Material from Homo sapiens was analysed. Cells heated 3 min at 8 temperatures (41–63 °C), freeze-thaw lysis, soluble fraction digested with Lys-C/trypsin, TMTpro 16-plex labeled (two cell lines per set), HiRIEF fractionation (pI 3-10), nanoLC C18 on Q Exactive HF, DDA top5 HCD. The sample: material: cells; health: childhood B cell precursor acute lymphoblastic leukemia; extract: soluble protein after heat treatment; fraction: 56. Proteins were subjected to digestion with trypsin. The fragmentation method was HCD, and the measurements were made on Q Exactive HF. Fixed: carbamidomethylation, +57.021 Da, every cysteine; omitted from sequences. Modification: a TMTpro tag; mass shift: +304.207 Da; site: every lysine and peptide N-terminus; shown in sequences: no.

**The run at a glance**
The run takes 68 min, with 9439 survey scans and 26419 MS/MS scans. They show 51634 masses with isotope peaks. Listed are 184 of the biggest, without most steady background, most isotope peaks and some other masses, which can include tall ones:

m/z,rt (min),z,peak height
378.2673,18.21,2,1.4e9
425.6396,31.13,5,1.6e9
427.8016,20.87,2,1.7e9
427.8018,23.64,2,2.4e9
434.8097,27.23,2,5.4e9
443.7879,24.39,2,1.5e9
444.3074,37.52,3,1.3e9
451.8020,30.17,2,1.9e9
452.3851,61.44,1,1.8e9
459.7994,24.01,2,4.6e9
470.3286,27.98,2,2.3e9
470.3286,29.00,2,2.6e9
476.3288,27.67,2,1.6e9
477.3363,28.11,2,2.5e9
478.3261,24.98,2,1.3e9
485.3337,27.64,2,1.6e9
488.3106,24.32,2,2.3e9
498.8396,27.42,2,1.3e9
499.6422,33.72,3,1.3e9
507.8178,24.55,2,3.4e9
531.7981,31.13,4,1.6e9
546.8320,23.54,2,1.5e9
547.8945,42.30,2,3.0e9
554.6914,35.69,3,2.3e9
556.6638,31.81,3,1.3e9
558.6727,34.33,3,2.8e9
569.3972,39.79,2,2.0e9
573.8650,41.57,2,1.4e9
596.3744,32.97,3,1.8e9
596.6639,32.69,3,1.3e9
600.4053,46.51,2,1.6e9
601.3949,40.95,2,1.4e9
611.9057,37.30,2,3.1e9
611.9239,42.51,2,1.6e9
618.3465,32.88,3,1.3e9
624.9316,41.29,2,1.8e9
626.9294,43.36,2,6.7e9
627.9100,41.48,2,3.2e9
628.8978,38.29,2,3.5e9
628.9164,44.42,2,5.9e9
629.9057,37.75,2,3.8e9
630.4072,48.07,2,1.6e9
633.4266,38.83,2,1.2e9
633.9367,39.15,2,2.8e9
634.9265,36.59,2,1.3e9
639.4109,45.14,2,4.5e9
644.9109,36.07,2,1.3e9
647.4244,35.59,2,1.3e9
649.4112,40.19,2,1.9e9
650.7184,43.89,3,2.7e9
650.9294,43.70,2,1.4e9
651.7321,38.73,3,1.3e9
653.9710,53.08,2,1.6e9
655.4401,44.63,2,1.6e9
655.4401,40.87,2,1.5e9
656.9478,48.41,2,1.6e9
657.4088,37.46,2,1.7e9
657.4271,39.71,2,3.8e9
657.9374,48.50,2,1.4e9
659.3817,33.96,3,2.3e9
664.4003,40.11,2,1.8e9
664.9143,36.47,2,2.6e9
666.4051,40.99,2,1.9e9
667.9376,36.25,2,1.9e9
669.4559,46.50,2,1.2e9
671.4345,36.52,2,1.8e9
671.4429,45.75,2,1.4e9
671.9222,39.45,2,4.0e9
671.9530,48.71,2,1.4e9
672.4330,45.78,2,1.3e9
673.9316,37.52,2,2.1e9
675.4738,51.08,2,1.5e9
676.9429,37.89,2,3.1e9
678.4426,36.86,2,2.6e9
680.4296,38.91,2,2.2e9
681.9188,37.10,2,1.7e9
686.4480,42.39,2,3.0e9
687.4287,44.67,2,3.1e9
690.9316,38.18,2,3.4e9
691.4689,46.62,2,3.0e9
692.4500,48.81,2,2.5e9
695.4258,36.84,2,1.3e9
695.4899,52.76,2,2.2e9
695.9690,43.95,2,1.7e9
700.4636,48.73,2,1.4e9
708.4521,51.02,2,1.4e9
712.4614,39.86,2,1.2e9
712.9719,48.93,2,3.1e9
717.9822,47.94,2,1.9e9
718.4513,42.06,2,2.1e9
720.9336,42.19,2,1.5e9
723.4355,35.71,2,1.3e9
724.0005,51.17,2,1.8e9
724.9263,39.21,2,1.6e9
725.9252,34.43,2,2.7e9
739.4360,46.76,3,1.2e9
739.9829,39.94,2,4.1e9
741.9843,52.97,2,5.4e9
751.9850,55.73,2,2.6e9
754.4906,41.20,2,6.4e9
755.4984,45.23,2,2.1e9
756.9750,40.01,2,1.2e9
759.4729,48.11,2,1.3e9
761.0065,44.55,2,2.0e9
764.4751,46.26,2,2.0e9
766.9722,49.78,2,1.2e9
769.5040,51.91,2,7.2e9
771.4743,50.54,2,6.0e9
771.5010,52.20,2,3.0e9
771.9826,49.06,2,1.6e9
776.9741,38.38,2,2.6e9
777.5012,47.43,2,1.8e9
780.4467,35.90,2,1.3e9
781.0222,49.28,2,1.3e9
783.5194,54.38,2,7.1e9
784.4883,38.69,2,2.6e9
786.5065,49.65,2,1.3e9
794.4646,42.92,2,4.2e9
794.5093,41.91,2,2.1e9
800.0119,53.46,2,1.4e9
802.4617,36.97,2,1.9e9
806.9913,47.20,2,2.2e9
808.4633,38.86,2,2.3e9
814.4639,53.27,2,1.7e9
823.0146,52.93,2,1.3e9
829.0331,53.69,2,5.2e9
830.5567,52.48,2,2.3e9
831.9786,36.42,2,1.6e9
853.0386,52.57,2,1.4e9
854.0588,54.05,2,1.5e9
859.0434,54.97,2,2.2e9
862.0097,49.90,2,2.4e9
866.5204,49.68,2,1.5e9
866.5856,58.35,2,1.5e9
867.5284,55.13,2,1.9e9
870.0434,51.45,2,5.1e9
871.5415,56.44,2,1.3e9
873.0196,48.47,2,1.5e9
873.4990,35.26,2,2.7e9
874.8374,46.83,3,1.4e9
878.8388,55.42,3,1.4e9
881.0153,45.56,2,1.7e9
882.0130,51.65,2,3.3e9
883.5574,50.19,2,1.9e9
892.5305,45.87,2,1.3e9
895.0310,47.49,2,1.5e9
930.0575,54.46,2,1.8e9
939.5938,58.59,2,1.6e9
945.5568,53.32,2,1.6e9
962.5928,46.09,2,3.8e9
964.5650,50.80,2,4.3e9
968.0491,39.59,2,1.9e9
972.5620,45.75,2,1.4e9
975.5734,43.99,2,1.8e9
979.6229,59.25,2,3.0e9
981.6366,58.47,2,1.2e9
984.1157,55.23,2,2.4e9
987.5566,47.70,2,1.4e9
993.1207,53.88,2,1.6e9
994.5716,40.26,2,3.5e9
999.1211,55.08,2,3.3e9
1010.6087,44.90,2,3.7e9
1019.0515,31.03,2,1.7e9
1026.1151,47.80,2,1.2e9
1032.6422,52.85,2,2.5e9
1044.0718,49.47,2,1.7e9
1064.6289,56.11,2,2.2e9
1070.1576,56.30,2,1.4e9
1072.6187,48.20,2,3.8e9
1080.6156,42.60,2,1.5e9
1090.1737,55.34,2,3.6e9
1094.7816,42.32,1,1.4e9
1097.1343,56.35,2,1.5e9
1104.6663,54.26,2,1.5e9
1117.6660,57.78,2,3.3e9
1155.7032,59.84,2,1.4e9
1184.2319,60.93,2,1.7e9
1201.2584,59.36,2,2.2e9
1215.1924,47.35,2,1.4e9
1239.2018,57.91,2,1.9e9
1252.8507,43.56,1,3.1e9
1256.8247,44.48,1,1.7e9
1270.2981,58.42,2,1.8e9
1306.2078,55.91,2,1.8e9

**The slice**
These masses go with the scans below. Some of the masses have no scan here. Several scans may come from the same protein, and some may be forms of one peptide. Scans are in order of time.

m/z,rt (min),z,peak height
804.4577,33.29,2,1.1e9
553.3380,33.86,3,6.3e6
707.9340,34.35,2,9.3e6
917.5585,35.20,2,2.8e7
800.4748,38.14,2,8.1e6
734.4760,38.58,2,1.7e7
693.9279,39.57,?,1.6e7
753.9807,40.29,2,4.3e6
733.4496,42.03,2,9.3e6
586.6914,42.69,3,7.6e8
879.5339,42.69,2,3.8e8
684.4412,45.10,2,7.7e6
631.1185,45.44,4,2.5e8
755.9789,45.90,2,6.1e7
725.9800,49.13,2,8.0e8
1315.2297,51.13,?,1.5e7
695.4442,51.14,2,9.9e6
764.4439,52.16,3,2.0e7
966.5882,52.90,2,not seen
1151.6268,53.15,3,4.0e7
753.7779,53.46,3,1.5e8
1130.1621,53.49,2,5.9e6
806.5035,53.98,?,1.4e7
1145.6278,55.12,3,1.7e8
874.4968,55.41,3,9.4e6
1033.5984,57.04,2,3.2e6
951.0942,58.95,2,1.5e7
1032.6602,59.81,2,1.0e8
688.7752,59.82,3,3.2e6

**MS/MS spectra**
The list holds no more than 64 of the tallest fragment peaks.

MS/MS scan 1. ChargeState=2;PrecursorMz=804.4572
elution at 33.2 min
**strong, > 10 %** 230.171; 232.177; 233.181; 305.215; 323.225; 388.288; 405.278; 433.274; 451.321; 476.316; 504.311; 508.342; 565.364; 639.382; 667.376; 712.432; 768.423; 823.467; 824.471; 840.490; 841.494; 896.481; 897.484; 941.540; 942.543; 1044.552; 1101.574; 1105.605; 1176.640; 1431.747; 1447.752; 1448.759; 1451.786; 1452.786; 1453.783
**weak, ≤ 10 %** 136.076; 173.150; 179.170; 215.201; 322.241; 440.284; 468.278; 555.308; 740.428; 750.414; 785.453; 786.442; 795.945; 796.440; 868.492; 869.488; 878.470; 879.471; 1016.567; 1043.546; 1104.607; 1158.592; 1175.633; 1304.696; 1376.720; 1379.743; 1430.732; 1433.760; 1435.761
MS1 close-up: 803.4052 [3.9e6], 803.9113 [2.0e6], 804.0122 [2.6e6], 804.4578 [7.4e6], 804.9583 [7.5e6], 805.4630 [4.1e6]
Top candidate: QAYTQFGGK (very strong)
Peak assignments: 433.274 is b1, 565.364 is y3, 504.311 is b2, 305.215 is whole tag, 451.321 is y1, 712.432 is y4, 667.376 is b3, 508.342 is y2, 405.278 is a1, 768.423 is b4, 896.481 is b5, 941.540 is y6, 639.382 is a3, 840.490 is y5, 476.316 is a2, 824.471 is y5-NH3+i, 823.467 is y5-NH3, 1175.633 is y8, 796.440 is precursor-NH3²⁺+i, 1043.546 is b6, 1104.607 is y7, 878.470 is b5-H2O, 750.414 is b4-H2O, 795.945 is precursor-NH3²⁺, 136.076 is imm Y, 868.492 is a5, 740.428 is a4

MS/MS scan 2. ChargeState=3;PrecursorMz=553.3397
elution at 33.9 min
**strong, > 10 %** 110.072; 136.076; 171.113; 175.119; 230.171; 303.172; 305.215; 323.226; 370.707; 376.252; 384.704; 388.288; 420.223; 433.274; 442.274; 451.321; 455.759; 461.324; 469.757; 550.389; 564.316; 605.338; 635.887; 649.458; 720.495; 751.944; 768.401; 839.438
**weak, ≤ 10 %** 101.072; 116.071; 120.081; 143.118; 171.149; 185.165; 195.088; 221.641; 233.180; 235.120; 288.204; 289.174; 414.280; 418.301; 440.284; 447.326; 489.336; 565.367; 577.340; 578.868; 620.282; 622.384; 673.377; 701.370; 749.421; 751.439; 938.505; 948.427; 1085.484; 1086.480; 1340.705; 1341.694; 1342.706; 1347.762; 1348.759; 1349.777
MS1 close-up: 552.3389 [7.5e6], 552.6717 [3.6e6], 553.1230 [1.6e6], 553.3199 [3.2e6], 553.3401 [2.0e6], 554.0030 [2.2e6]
Top candidate: HYYAVAVVK (strong)
Peak assignments: 110.072 is imm H, 136.076 is imm Y, 420.223 is b4²⁺, 442.274 is b1, 451.321 is y1, 384.704 is b3²⁺, 550.389 is y2, 303.172 is b2²⁺, 605.338 is b2, 305.215 is whole tag, 649.458 is y3, 720.495 is y4, 839.438 is b4, 469.757 is b5²⁺, 171.113 is internal-AV, 768.401 is b3, 143.118 is internal-AV-CO, 221.641 is b1²⁺, 414.280 is a1, 577.340 is a2, 938.505 is b5

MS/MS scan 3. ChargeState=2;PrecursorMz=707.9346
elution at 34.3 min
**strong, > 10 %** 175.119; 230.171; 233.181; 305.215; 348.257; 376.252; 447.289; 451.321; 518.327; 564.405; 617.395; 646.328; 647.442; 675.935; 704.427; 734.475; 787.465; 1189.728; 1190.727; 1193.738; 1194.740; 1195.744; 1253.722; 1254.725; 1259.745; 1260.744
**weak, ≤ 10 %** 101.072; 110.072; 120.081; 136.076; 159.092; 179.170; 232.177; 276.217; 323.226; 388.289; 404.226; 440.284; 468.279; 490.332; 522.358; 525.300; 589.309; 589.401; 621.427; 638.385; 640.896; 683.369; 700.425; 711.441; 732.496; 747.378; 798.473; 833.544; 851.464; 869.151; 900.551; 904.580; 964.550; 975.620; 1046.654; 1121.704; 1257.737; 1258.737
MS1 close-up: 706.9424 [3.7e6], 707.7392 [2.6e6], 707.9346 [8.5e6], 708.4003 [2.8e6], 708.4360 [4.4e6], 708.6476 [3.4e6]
Top candidate: AAAVSM[+15.9949]LK (very strong)
Peak assignments: 675.935 is precursor-CH4SO²⁺, 451.321 is y1, 518.327 is b3, 376.252 is b1, 617.395 is b4, 305.215 is whole tag, 734.475 is y4-CH4SO, 447.289 is b2, 704.427 is b5, 564.405 is y2, 647.442 is y3-CH4SO, 348.257 is a1, 787.465 is b6-CH4SO, 589.401 is a4, 833.544 is y5-CH4SO, 975.620 is y7-CH4SO, 900.551 is b7-CH4SO, 904.580 is y6-CH4SO, 798.473 is y4, 964.550 is b7, 490.332 is a3, 851.464 is b6, 711.441 is y3

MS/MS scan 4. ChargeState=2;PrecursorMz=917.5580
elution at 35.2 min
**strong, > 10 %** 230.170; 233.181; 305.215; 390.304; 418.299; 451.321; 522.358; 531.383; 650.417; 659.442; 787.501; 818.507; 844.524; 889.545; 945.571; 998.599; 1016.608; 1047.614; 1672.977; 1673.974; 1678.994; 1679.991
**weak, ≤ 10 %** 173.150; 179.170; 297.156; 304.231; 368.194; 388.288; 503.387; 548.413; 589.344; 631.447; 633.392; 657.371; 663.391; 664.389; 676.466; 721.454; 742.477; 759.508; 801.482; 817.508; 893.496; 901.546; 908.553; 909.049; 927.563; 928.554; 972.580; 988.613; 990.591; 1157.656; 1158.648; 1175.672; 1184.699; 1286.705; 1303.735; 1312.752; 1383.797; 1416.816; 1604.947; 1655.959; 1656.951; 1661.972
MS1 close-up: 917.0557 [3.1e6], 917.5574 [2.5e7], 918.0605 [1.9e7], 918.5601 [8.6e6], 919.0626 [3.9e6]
Top candidate: LLQQGTAPAQAK (very strong)
Peak assignments: 818.507 is y5, 418.299 is b1, 451.321 is y1, 531.383 is b2, 1016.608 is b7, 659.442 is b3, 522.358 is y2, 945.571 is b6, 305.215 is whole tag, 1047.614 is y8, 787.501 is b4, 390.304 is a1, 889.545 is y6, 650.417 is y3, 998.599 is b7-H2O, 844.524 is b5, 1175.672 is y9, 1416.816 is y11, 1158.648 is y9-NH3, 909.049 is precursor-NH3²⁺, 633.392 is y3-NH3, 990.591 is y7, 927.563 is b6-H2O, 297.156 is internal-PAQ, 1312.752 is b10, 721.454 is y4, 631.447 is a3, 988.613 is a7, 801.482 is y5-NH3, 1286.705 is y10-NH3, 759.508 is a4, 503.387 is a2, 1303.735 is y10, 368.194 is internal-APAQ, 972.580 is y7-H2O, 1184.699 is b9, 1383.797 is b11, 908.553 is precursor-H2O²⁺, 1157.656 is y9-H2O

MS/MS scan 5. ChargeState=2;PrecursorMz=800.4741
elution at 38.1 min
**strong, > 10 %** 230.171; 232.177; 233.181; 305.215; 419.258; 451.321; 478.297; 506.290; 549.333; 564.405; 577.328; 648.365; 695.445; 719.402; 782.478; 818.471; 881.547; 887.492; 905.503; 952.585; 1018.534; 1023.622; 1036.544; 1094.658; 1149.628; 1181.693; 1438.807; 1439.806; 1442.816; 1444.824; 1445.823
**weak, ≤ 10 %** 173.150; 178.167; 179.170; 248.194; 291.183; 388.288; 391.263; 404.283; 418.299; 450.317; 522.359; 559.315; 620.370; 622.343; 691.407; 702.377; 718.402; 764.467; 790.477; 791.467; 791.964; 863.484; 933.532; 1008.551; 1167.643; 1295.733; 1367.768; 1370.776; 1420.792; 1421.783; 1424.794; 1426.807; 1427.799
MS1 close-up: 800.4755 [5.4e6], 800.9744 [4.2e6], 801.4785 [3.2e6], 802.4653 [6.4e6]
Relative to scan 3, this peptide measures about 185.08 Da heavier. Shared peaks include that scan's y1 and y2. Shifted by that mass: that scan's b6 to 1036.544 (b8 here), b7 to 1149.628 (b9 here).
Top candidate: NSAAAVSMLK (very strong)
Peak assignments: 719.402 is b5, 451.321 is y1, 818.471 is b6, 782.478 is y4, 648.365 is b4, 577.328 is b3, 905.503 is b7, 419.258 is b1, 564.405 is y2, 506.290 is b2, 305.215 is whole tag, 881.547 is y5, 695.445 is y3, 952.585 is y6, 1149.628 is b9, 1018.534 is b8-H2O, 1036.544 is b8, 1023.622 is y7, 887.492 is b7-H2O, 549.333 is a3, 1181.693 is y9, 1094.658 is y8, 478.297 is a2, 691.407 is a5, 620.370 is a4, 790.477 is a6, 791.964 is precursor-NH3²⁺, 791.467 is precursor-H2O²⁺, 559.315 is b3-H2O, 1008.551 is a8, 391.263 is a1, 702.377 is b5-NH3, 764.467 is y4-H2O

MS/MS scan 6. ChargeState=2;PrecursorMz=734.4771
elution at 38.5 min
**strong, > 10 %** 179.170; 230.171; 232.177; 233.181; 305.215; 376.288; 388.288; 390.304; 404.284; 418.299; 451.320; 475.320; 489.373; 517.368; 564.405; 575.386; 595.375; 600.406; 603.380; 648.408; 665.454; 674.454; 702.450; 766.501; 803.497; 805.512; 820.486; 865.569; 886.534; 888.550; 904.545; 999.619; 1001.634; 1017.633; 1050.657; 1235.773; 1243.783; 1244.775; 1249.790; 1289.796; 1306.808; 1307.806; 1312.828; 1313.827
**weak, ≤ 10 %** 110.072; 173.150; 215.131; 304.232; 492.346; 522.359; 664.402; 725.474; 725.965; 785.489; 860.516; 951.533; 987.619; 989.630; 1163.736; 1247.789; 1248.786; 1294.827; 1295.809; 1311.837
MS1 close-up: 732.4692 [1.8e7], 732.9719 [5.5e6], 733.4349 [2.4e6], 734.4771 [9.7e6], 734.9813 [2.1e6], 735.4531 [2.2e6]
Top candidate: IRQTTIK (weak)
Peak assignments: 451.320 is y1, 418.299 is b1, 305.215 is whole tag, 702.450 is b3, 766.501 is y4, 390.304 is a1, 665.454 is y3, 803.497 is b4, 564.405 is y2, 904.545 is b5, 1050.657 is y6, 886.534 is b5-H2O, 999.619 is b6-H2O, 1017.633 is b6, 674.454 is a3, 725.474 is precursor-H2O²⁺, 725.965 is precursor-NH3²⁺, 785.489 is b4-H2O

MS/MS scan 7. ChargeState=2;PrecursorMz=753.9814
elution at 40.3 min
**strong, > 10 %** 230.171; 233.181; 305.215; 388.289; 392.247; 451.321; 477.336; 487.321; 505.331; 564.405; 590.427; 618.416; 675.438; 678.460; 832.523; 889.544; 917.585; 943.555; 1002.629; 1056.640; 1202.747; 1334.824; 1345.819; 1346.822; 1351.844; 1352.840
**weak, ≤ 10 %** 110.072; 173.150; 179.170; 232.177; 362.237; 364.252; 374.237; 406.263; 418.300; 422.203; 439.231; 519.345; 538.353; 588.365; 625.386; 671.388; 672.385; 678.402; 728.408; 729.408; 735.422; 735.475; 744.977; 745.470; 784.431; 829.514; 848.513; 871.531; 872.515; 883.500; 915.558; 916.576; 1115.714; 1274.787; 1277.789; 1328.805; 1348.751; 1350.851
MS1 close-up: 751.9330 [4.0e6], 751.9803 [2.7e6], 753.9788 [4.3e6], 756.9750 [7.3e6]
Top candidate: SILGPGNIK (very strong)
Peak assignments: 451.321 is y1, 392.247 is b1, 505.331 is b2, 618.416 is b3, 889.544 is y6, 832.523 is y5, 675.438 is b4, 305.215 is whole tag, 1002.629 is y7, 943.555 is b7, 564.405 is y2, 477.336 is a2, 1056.640 is b8, 487.321 is b2-H2O, 590.427 is a3, 745.470 is precursor-NH3²⁺, 1115.714 is y8, 364.252 is a1, 872.515 is y6-NH3, 735.475 is y4, 829.514 is b6, 915.558 is a7, 744.977 is precursor-H2O²⁺

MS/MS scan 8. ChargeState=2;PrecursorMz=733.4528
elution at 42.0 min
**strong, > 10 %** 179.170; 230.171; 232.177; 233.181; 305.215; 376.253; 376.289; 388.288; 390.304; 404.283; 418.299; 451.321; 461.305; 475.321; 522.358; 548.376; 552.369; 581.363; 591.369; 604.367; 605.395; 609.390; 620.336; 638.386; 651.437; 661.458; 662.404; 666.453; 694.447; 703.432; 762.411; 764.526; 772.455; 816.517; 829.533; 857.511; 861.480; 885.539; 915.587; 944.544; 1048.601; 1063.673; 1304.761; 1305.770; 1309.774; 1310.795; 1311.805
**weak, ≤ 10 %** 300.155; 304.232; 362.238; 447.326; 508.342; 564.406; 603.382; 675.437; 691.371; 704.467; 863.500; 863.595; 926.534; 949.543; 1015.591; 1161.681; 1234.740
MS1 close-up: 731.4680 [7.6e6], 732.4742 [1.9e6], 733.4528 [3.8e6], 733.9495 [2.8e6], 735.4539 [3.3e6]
Top candidate: LYLYSAK (very strong)
Peak assignments: 451.321 is y1, 418.299 is b1, 305.215 is whole tag, 581.363 is b2, 694.447 is b3, 609.390 is y3, 390.304 is a1, 772.455 is y4, 857.511 is b4, 522.358 is y2, 1048.601 is y6, 885.539 is y5, 944.544 is b5, 666.453 is a3, 926.534 is b5-H2O

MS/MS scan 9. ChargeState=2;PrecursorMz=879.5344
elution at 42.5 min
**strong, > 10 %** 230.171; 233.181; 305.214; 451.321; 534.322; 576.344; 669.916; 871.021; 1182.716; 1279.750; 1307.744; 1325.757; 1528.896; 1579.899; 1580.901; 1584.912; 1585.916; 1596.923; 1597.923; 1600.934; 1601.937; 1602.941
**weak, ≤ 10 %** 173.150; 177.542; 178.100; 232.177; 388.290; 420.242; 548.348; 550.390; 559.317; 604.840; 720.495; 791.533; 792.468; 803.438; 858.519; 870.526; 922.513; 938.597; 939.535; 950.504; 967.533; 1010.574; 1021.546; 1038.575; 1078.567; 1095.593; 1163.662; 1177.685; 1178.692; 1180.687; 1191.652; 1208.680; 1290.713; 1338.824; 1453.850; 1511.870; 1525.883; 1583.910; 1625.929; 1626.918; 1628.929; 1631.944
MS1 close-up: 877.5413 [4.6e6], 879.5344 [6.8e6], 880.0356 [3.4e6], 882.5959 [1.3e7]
Top candidate: DRPFFAGLVK (very strong)
Peak assignments: 451.321 is y1, 576.344 is b2, 871.021 is precursor-NH3²⁺, 669.916 is y9²⁺, 1279.750 is a9, 1182.716 is y8, 1307.744 is b9, 305.214 is whole tag, 1180.687 is a8, 420.242 is b1, 1208.680 is b8, 550.390 is y2, 720.495 is y4, 559.317 is b2-NH3, 1191.652 is b8-NH3, 950.504 is b5-NH3, 1021.546 is b6-NH3, 791.533 is y5, 1290.713 is b9-NH3, 1338.824 is y9, 1078.567 is b7-NH3, 803.438 is b4-NH3, 870.526 is precursor-H2O²⁺, 1038.575 is b6, 1095.593 is b7, 1010.574 is a6, 548.348 is a2, 967.533 is b5, 604.840 is b8²⁺, 938.597 is y6, 939.535 is a5

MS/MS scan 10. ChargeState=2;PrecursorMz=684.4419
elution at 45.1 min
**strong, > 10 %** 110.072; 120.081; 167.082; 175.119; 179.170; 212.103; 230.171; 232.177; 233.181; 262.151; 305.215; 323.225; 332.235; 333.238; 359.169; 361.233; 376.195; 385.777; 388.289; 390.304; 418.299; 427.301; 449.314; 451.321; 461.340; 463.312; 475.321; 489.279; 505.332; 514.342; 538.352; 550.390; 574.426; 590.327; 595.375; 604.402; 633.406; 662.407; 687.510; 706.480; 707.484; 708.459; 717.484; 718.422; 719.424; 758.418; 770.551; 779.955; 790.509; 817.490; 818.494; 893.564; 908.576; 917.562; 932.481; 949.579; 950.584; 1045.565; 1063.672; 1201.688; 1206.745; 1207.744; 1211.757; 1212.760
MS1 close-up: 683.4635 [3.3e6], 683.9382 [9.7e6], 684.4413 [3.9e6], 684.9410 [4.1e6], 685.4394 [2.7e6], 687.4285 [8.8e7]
Top candidate: LGWGVVK picked at isotope +1 (very strong)
Peak assignments: 451.321 is y1, 418.299 is b1, 305.215 is whole tag, 818.494 is b5+i, 390.304 is a1, 550.390 is y2, 950.584 is y6+i, 475.321 is b2, 719.424 is b4+i, 707.484 is y4+i, 706.480 is y4, 817.490 is b5, 718.422 is b4, 633.406 is a3, 949.579 is y6

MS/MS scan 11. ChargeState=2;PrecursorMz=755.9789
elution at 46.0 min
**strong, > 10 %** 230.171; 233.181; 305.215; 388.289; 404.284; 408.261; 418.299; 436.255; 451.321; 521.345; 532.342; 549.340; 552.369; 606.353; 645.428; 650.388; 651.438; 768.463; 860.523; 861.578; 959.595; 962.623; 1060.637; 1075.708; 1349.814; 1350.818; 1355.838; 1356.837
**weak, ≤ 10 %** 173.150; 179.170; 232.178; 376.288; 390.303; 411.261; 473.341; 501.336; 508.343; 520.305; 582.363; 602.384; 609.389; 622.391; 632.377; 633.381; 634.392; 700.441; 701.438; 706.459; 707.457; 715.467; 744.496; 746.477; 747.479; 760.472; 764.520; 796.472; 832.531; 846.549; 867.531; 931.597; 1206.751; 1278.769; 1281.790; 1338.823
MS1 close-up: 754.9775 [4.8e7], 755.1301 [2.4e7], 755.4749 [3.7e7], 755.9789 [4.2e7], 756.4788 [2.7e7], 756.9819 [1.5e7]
Top candidate: MITPLVTK (very strong)
Peak assignments: 436.255 is b1, 650.388 is b3, 861.578 is y5, 451.321 is y1, 549.340 is b2, 552.369 is y2, 305.215 is whole tag, 962.623 is y6, 651.438 is y3, 408.261 is a1, 860.523 is b5, 959.595 is b6, 521.345 is a2, 1060.637 is b7, 1075.708 is y7, 764.520 is y4, 832.531 is a5, 632.377 is b3-H2O, 411.261 is internal-TPLV, 622.391 is a3, 931.597 is a6

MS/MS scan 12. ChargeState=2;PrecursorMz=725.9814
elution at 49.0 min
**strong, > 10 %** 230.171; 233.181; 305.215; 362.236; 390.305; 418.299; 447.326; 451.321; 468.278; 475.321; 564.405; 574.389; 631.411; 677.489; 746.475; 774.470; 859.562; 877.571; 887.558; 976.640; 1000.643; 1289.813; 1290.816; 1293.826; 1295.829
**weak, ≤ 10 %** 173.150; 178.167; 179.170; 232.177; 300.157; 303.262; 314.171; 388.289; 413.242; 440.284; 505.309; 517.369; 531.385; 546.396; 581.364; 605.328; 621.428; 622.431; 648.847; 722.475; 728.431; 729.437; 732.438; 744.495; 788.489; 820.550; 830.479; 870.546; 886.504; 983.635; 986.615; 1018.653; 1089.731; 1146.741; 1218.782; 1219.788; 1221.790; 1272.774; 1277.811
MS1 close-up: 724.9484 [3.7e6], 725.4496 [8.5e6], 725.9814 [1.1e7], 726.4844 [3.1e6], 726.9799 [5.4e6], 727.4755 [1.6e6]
Top candidate: GLVGE[+14.0157]IIK (strong)
Peak assignments: 451.321 is y1, 774.470 is b5, 475.321 is b2, 564.405 is y2, 887.558 is b6, 574.389 is b3, 305.215 is whole tag, 877.571 is y5, 362.236 is b1, 631.411 is b4, 1000.643 is b7, 677.489 is y3, 447.326 is a2, 746.475 is a5, 976.640 is y6, 859.562 is y5-H2O, 546.396 is a3, 820.550 is y4, 300.157 is internal-VGE[+14.0157], 314.171 is internal-GE[+14.0157]I, 413.242 is internal-LVGE[+14.0157], 1089.731 is y7

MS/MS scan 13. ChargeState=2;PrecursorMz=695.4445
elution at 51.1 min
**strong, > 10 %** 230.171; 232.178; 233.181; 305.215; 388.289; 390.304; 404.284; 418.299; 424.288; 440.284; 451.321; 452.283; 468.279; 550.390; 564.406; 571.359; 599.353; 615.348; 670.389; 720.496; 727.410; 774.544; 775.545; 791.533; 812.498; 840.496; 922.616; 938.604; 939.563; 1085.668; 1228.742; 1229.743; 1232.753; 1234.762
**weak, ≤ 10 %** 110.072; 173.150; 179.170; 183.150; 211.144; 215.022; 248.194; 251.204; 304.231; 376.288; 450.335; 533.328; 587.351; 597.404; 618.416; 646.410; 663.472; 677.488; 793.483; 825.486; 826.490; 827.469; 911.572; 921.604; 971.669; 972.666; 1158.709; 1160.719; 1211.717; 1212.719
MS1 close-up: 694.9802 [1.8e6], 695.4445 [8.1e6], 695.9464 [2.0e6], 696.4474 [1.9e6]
Compared with scan 9, this peptide measures about 368.18 Da lighter. Recurring here: scan 9's y1, y2, y4, y5 and y6. Moved by the same mass: scan 9's b5 to 599.353 (b2 here), b6 to 670.389 (b3 here), b7 to 727.410 (b4 here), b8 to 840.496 (b5 here), b9 to 939.563 (b6 here).
Top candidate: FFAGLVK (very strong)
Peak assignments: 451.321 is y1, 305.215 is whole tag, 452.283 is b1, 840.496 is b5, 939.563 is b6, 727.410 is b4, 599.353 is b2, 550.390 is y2, 720.496 is y4, 670.389 is b3, 424.288 is a1, 791.533 is y5, 812.498 is a5, 938.604 is y6, 571.359 is a2, 663.472 is y3, 911.572 is a6

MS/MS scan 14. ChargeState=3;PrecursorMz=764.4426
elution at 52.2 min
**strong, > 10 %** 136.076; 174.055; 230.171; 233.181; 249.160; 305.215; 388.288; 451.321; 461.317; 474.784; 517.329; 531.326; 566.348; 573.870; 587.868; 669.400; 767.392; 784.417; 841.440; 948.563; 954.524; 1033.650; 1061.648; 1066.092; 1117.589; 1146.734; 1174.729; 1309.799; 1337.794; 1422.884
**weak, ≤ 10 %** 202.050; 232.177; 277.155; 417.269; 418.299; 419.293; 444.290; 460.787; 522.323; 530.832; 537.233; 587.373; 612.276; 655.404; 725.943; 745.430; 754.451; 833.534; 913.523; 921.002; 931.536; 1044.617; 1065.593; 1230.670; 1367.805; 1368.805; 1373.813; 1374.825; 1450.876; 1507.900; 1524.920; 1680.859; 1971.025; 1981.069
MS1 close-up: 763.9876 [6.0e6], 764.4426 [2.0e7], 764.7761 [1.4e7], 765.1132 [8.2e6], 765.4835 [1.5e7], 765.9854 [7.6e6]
Top candidate: RPFGVSLLYIGW[+31.9898]DK (strong)
Peak assignments: 587.868 is b8²⁺, 841.440 is y4, 531.326 is b7²⁺, 451.321 is y1, 669.400 is b9²⁺, 136.076 is imm Y, 1174.729 is b8, 1309.799 is a9, 954.524 is y5, 1146.734 is a8, 566.348 is y2, 474.784 is b6²⁺, 1061.648 is b7, 1033.650 is a7, 1337.794 is b9, 249.160 is internal-LY-CO, 305.215 is whole tag, 784.417 is y3, 1117.589 is y6, 767.392 is y3-NH3, 948.563 is b6, 1422.884 is a10, 461.317 is b1, 1044.617 is b7-NH3, 277.155 is internal-LY, 725.943 is b10²⁺, 754.451 is b11²⁺, 931.536 is b6-NH3, 1450.876 is b10, 522.323 is b7-H2O²⁺, 745.430 is b4-NH3, 1230.670 is y7, 1507.900 is b11, 921.002 is b13²⁺

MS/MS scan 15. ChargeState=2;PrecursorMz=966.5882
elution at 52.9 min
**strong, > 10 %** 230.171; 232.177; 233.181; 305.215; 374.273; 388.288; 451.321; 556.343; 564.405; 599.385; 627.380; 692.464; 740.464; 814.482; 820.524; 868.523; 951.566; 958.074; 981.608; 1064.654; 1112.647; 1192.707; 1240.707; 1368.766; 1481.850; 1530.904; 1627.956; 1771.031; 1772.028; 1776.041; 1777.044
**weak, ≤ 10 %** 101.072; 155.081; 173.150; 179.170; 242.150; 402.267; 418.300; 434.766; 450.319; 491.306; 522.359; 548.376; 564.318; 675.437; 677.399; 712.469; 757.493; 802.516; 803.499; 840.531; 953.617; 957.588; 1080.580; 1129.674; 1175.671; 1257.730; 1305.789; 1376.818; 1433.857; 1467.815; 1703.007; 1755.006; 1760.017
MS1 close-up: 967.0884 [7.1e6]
Top candidate: PPGALQLMQQLK (very strong)
Peak assignments: 451.321 is y1, 305.215 is whole tag, 627.380 is b4, 868.523 is b6, 564.405 is y2, 981.608 is b7, 740.464 is b5, 951.566 is y5, 692.464 is y3, 1112.647 is b8, 1530.904 is y11, 1064.654 is y6, 820.524 is y4, 1240.707 is b9, 1368.766 is b10, 556.343 is b3, 599.385 is a4, 374.273 is a1, 1192.707 is y7, 1481.850 is b11, 958.074 is precursor-NH3²⁺, 675.437 is y3-NH3, 803.499 is y4-NH3, 1305.789 is y8, 712.469 is a5, 953.617 is a7, 840.531 is a6, 1376.818 is y9, 1175.671 is y7-NH3, 101.072 is imm Q, 802.516 is y4-H2O, 155.081 is internal-PG, 242.150 is internal-LQ, 402.267 is b1, 957.588 is precursor-H2O²⁺, 1433.857 is y10

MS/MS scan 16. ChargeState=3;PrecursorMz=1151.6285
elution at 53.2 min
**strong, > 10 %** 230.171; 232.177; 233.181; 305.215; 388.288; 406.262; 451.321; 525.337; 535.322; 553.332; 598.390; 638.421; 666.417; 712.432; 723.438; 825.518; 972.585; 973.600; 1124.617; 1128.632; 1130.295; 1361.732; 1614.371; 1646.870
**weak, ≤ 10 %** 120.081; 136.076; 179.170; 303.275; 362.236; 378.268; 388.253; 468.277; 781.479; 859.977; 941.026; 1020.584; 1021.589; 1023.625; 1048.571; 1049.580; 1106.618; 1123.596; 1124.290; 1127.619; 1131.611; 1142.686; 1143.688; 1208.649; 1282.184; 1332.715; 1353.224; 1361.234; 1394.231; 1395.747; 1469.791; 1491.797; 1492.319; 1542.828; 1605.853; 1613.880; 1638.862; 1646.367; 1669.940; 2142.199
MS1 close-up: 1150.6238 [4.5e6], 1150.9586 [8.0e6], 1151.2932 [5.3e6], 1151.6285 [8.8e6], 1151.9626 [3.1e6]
Top candidate: TFIGPGGNM[+15.9949]PGYLRPETAQGIFLNFK picked at isotope +3 (moderate) / TFIGPGGNM[+15.9949]PGYLRPETAQ[+0.9840]GIFLNFK picked at isotope +2 (very weak)
Peak assignments, taking the likeliest candidate: 406.262 is b1, 553.332 is b2, 451.321 is y1, 666.417 is b3, 305.215 is whole tag, 598.390 is y2, 723.438 is b4, 638.421 is a3, 712.432 is y3, 525.337 is a2, 972.585 is y5, 825.518 is y4, 535.322 is b2-H2O, 1049.580 is b8+i, 378.268 is a1, 120.081 is imm F, 1048.571 is b8, 1021.589 is a8+i, 1143.688 is y7+i, 1131.611 is b9-CH4SO, 1020.584 is a8, 1142.686 is y7, 136.076 is imm Y

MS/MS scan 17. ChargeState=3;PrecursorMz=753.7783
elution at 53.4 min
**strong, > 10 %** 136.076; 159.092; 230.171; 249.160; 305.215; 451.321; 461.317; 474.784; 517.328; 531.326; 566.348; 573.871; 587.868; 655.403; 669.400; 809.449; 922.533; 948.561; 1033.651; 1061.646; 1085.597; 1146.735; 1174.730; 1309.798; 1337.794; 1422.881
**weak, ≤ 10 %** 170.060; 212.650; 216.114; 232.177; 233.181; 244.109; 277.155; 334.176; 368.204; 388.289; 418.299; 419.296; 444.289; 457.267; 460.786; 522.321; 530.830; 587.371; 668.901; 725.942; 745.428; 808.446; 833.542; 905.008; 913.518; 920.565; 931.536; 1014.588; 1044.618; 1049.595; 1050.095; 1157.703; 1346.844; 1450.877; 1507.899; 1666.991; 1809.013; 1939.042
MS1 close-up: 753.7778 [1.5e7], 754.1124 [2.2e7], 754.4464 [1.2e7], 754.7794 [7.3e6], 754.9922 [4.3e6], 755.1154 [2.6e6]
Compared with scan 14, this peptide measures about 31.99 Da lighter. Recurring here: scan 14's b8²⁺, b9, b9²⁺, b10, b10²⁺, b11, y1 and y2. Moved by the same mass, divided by the ion's charge: that scan's b13²⁺ to 905.008, y4 to 809.449, y5 to 922.533, y6 to 1085.597.
Top candidate: RPFGVSLLYIGWDK (very strong)
Peak assignments: 587.868 is b8²⁺, 809.449 is y4, 451.321 is y1, 566.348 is y2, 669.400 is b9²⁺, 531.326 is b7²⁺, 136.076 is imm Y, 1174.730 is b8, 159.092 is imm W, 1146.735 is a8, 1309.798 is a9, 1061.646 is b7, 474.784 is b6²⁺, 1337.794 is b9, 922.533 is y5, 1033.651 is a7, 249.160 is internal-LY-CO, 305.215 is whole tag, 1422.881 is a10, 1085.597 is y6, 461.317 is b1, 948.561 is b6, 368.204 is y3-NH3²⁺, 725.942 is b10²⁺, 1507.899 is b11, 244.109 is internal-GW, 216.114 is internal-GW-CO, 277.155 is internal-LY, 1044.618 is b7-NH3, 522.321 is b7-H2O²⁺, 1157.703 is b8-NH3, 931.536 is b6-NH3, 905.008 is b13²⁺, 1450.877 is b10, 745.428 is b4-NH3, 334.176 is internal-YIG, 1809.013 is b13, 920.565 is a6

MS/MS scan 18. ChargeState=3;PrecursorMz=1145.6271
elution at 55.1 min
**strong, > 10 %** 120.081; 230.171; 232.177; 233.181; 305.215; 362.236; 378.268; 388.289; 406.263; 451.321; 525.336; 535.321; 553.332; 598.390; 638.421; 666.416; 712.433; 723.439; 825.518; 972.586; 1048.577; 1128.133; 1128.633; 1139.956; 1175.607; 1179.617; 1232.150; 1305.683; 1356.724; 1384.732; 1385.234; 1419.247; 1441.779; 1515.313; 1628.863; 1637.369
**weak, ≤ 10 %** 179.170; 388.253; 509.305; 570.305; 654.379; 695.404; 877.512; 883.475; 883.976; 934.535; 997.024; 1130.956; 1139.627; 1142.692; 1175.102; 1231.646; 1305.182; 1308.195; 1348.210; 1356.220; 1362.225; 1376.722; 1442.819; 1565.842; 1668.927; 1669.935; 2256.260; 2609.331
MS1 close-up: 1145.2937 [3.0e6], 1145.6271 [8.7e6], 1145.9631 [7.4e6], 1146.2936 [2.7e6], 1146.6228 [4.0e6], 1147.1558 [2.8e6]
Top candidate: TFIGPGGNMPGYLRPETAQGIFLNFK picked at isotope +1 (moderate) / TFIGPGGNMPGYLRPETAQ[+0.9840]GIFLNFK (very weak)
Peak assignments, taking the likeliest candidate: 553.332 is b2, 666.416 is b3, 406.263 is b1, 451.321 is y1, 723.439 is b4, 1385.234 is y23²⁺+i, 712.433 is y3, 598.390 is y2, 305.215 is whole tag, 638.421 is a3, 1139.956 is precursor-NH3³⁺+i, 1128.633 is y17²⁺+i, 972.586 is y5, 825.518 is y4, 1356.724 is y22²⁺+i, 1179.617 is b9, 525.336 is a2, 1048.577 is b8, 535.321 is b2-H2O, 1305.683 is b22²⁺+i, 1175.607 is b20²⁺+i, 1232.150 is b21²⁺+i, 120.081 is imm F, 378.268 is a1, 1384.732 is y23²⁺, 1128.133 is y17²⁺, 883.976 is b14²⁺+i, 1139.627 is precursor-NH3³⁺, 1669.935 is y12+i, 1142.692 is y7, 934.535 is b7, 1175.102 is b20²⁺, 1356.220 is y22²⁺, 883.475 is b14²⁺, 877.512 is b6, 1668.927 is y12, 1305.182 is b22²⁺, 1231.646 is b21²⁺, 695.404 is y3-NH3

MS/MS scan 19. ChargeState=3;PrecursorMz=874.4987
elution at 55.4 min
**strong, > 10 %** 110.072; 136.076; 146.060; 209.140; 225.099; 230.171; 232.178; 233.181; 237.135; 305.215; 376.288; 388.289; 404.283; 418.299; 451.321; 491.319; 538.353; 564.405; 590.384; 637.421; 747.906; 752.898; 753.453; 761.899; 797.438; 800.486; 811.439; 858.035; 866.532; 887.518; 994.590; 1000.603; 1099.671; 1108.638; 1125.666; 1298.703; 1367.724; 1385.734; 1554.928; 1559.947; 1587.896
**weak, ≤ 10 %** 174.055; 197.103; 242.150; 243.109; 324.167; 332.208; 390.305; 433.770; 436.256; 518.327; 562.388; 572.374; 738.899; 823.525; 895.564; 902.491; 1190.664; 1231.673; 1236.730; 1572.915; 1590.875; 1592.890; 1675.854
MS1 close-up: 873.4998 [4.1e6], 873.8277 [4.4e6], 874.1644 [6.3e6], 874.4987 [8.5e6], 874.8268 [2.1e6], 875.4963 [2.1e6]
Top candidate: no peptide assigned

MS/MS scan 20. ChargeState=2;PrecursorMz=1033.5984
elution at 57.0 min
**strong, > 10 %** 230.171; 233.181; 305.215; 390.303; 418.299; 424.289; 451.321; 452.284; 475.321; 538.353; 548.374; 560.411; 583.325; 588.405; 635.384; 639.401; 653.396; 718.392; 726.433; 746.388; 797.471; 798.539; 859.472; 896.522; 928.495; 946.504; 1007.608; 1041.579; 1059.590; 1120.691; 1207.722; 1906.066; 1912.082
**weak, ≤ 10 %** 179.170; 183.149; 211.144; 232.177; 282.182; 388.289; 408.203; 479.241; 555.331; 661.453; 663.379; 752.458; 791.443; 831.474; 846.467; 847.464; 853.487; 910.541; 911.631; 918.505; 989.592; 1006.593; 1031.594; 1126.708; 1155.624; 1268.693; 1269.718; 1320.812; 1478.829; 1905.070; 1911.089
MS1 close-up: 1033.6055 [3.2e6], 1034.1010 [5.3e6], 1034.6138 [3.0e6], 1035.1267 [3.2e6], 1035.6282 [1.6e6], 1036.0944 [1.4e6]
Top candidate: FMYLSLPLASTSK (very strong)
Peak assignments: 1007.608 is y7, 746.388 is b3, 946.504 is b5, 583.325 is b2, 452.284 is b1, 451.321 is y1, 859.472 is b4, 1041.579 is b6-H2O, 928.495 is b5-H2O, 305.215 is whole tag, 726.433 is y4, 538.353 is y2, 1059.590 is b6, 797.471 is y5, 639.401 is y3, 424.289 is a1, 718.392 is a3, 1207.722 is y9, 1120.691 is y8, 831.474 is a4, 1031.594 is a6, 1269.718 is b8, 1320.812 is y10, 555.331 is a2, 282.182 is internal-PLA, 211.144 is internal-LP, 183.149 is internal-LP-CO, 918.505 is a5, 989.592 is y7-H2O

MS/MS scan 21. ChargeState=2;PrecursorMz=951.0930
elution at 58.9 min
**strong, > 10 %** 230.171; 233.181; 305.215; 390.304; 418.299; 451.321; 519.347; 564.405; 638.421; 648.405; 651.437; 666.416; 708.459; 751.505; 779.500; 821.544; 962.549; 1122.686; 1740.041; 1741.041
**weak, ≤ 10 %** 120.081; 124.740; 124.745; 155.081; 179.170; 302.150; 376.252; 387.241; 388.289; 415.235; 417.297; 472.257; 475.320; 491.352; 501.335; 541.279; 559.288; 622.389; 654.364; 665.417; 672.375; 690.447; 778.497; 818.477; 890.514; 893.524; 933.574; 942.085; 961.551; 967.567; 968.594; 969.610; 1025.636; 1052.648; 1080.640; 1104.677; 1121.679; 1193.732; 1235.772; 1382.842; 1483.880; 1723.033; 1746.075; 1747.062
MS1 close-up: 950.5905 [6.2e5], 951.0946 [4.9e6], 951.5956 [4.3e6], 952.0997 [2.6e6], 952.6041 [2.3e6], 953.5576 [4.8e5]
Top candidate: LTFIPGFIGSLK (very strong)
Peak assignments: 1122.686 is y8, 666.416 is b3, 779.500 is b4, 418.299 is b1, 451.321 is y1, 519.347 is b2, 708.459 is y4, 648.405 is b3-H2O, 751.505 is a4, 305.215 is whole tag, 638.421 is a3, 390.304 is a1, 564.405 is y2, 821.544 is y5, 651.437 is y3, 1104.677 is y8-H2O, 1025.636 is y7, 1235.772 is y9, 302.150 is internal-PGF, 1080.640 is b7, 501.335 is b2-H2O, 933.574 is b6, 415.235 is internal-FIPG, 1483.880 is y11, 1193.732 is b8, 942.085 is precursor-H2O²⁺, 120.081 is imm F, 155.081 is internal-PG, 472.257 is internal-PGFIG, 1382.842 is y10, 1052.648 is a7, 690.447 is y4-H2O, 559.288 is internal-PGFIGS, 491.352 is a2

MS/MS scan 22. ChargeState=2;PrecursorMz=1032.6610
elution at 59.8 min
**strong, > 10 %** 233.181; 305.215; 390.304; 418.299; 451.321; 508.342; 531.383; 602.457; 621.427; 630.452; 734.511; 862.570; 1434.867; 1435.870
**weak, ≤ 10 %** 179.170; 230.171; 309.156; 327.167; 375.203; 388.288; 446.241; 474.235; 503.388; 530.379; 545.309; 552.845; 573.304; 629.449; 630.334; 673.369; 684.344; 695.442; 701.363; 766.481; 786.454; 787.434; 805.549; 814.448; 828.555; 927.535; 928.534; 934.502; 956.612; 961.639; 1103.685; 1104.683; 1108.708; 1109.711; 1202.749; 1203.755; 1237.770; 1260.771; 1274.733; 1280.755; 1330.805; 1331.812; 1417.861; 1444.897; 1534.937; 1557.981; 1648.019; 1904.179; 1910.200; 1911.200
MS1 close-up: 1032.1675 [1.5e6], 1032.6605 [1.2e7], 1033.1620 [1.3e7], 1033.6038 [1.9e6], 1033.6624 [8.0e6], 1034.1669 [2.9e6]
Top candidate: LLVPTQFVGAIIGK (strong) / ILVPTQFVGAIIGK (very weak)
Peak assignments, taking the likeliest candidate: 630.452 is b3, 531.383 is b2, 418.299 is b1, 508.342 is y2, 621.427 is y3, 862.570 is y6, 451.321 is y1, 390.304 is a1, 305.215 is whole tag, 602.457 is a3, 1434.867 is y11, 734.511 is y4, 327.167 is internal-PTQ, 474.235 is internal-PTQF, 961.639 is y7, 503.388 is a2, 573.304 is internal-PTQFV, 805.549 is y5, 309.156 is internal-PTQ-H2O, 956.612 is b6, 1108.708 is y8, 1104.683 is b7+i, 1103.685 is b7, 828.555 is b5, 1202.749 is b8, 1330.805 is b10, 375.203 is internal-QFV

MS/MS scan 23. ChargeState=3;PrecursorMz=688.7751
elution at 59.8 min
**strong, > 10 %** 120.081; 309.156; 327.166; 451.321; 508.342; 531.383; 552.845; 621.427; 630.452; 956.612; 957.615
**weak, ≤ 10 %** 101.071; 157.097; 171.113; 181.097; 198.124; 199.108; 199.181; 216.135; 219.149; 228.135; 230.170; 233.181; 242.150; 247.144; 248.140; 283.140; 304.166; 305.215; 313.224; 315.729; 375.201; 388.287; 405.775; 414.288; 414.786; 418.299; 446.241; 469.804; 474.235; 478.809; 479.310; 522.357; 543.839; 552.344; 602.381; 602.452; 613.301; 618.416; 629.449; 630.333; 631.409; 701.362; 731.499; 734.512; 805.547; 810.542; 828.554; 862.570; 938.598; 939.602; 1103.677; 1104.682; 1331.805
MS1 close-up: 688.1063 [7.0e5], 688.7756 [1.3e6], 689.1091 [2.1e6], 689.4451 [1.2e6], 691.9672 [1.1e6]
The same neutral mass as scan 22, at another charge and at about the same time. Shared peaks include that scan's b6, b7, y1, y2, y3, y4, y5 and y6.
Top candidate: LLVPTQFVGAIIGK (strong) / ILVPTQFVGAIIGK (very weak)
Peak assignments, taking the likeliest candidate: 630.452 is b3, 508.342 is y2, 621.427 is y3, 120.081 is imm F, 327.166 is internal-PTQ, 531.383 is b2, 309.156 is internal-PTQ-H2O, 451.321 is y1, 957.615 is b6+i, 956.612 is b6, 418.299 is b1, 181.097 is internal-PT-H2O, 734.512 is y4, 862.570 is y6, 101.071 is imm Q, 828.554 is b5, 305.215 is whole tag, 304.166 is internal-FVG, 810.542 is b5-H2O, 219.149 is internal-FV-CO, 474.235 is internal-PTQF, 247.144 is internal-FV, 242.150 is internal-GAI, 199.108 is internal-PT, 602.452 is a3, 375.201 is internal-QFV, 228.135 is internal-VGA, 939.602 is b6-H2O+i, 1103.677 is b7, 938.598 is b6-H2O, 171.113 is internal-IG, 157.097 is internal-VG, 805.547 is y5

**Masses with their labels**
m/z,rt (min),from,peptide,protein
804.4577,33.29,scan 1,QAYTQFGGK,PSMA4
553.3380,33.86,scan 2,HYYAVAVVK,"TF of Bos taurus, a contaminant"
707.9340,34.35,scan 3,AAAVSM[+15.9949]LK,PSMA4
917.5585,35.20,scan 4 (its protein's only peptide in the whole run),LLQQGTAPAQAK,GATAD2A (rests on one peptide)
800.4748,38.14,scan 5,NSAAAVSMLK,PSMA4
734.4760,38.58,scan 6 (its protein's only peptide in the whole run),IRQTTIK (uncertain),"CEP350, if the peptide is right (rests on one peptide)"
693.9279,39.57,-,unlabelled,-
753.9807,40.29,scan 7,SILGPGNIK,USP8
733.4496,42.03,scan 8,LYLYSAK,GARS1
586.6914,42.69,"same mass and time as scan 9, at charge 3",DRPFFAGLVK,NME2 (or a close relative)
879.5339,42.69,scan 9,DRPFFAGLVK,NME2 (or a close relative)
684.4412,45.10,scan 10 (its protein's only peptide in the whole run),LGWGVVK picked at isotope +1,CLEC16A (rests on one peptide)
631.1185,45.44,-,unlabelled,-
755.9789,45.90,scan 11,MITPLVTK,GAMT
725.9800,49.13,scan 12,GLVGE[+14.0157]IIK,NME2 (or a close relative)
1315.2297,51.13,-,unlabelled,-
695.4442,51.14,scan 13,FFAGLVK,NME2 (or a close relative)
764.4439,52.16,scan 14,RPFGVSLLYIGW[+31.9898]DK,PSMA4
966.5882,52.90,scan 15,PPGALQLMQQLK,D2HGDH
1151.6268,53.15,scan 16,TFIGPGGNM[+15.9949]PGYLRPETAQGIFLNFK picked at isotope +3 (uncertain),GARS1
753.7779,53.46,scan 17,RPFGVSLLYIGWDK,PSMA4
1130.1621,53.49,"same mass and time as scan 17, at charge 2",RPFGVSLLYIGWDK,PSMA4
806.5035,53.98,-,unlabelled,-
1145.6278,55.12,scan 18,TFIGPGGNMPGYLRPETAQGIFLNFK picked at isotope +1 (modification uncertain),GARS1
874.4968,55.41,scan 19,unlabelled,-
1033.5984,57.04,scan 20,FMYLSLPLASTSK,USP8
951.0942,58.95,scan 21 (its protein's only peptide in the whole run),LTFIPGFIGSLK,ERBIN (rests on one peptide)
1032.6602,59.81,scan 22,LLVPTQFVGAIIGK,IGF2BP3 (or a close relative)
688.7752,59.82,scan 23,LLVPTQFVGAIIGK,IGF2BP3 (or a close relative)

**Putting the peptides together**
- Scans 1, 3, 5, 14 and 17: 4 peptides of Proteasome subunit alpha type-4 (PSMA4, P25789). These scans cover residues 119-141 and 167-176 of its 261 residues.
- Scans 7 and 20: 2 peptides of Ubiquitin carboxyl-terminal hydrolase 8 (USP8, P40818). These scans cover residues 88-96 and 949-961 of its 1118 residues.
- Scans 8, 16 and 18: 2 peptides of Glycine--tRNA ligase (GARS1, P41250). These scans cover residues 284-309 and 373-379 of its 739 residues.
- Scans 9, 12 and 13: 3 peptides of Isoform 3 of Nucleoside diphosphate kinase B (NME2, P22392-2). These scans cover residues 19-26 and 57-66 of its 267 residues. Each could also come from a close relative.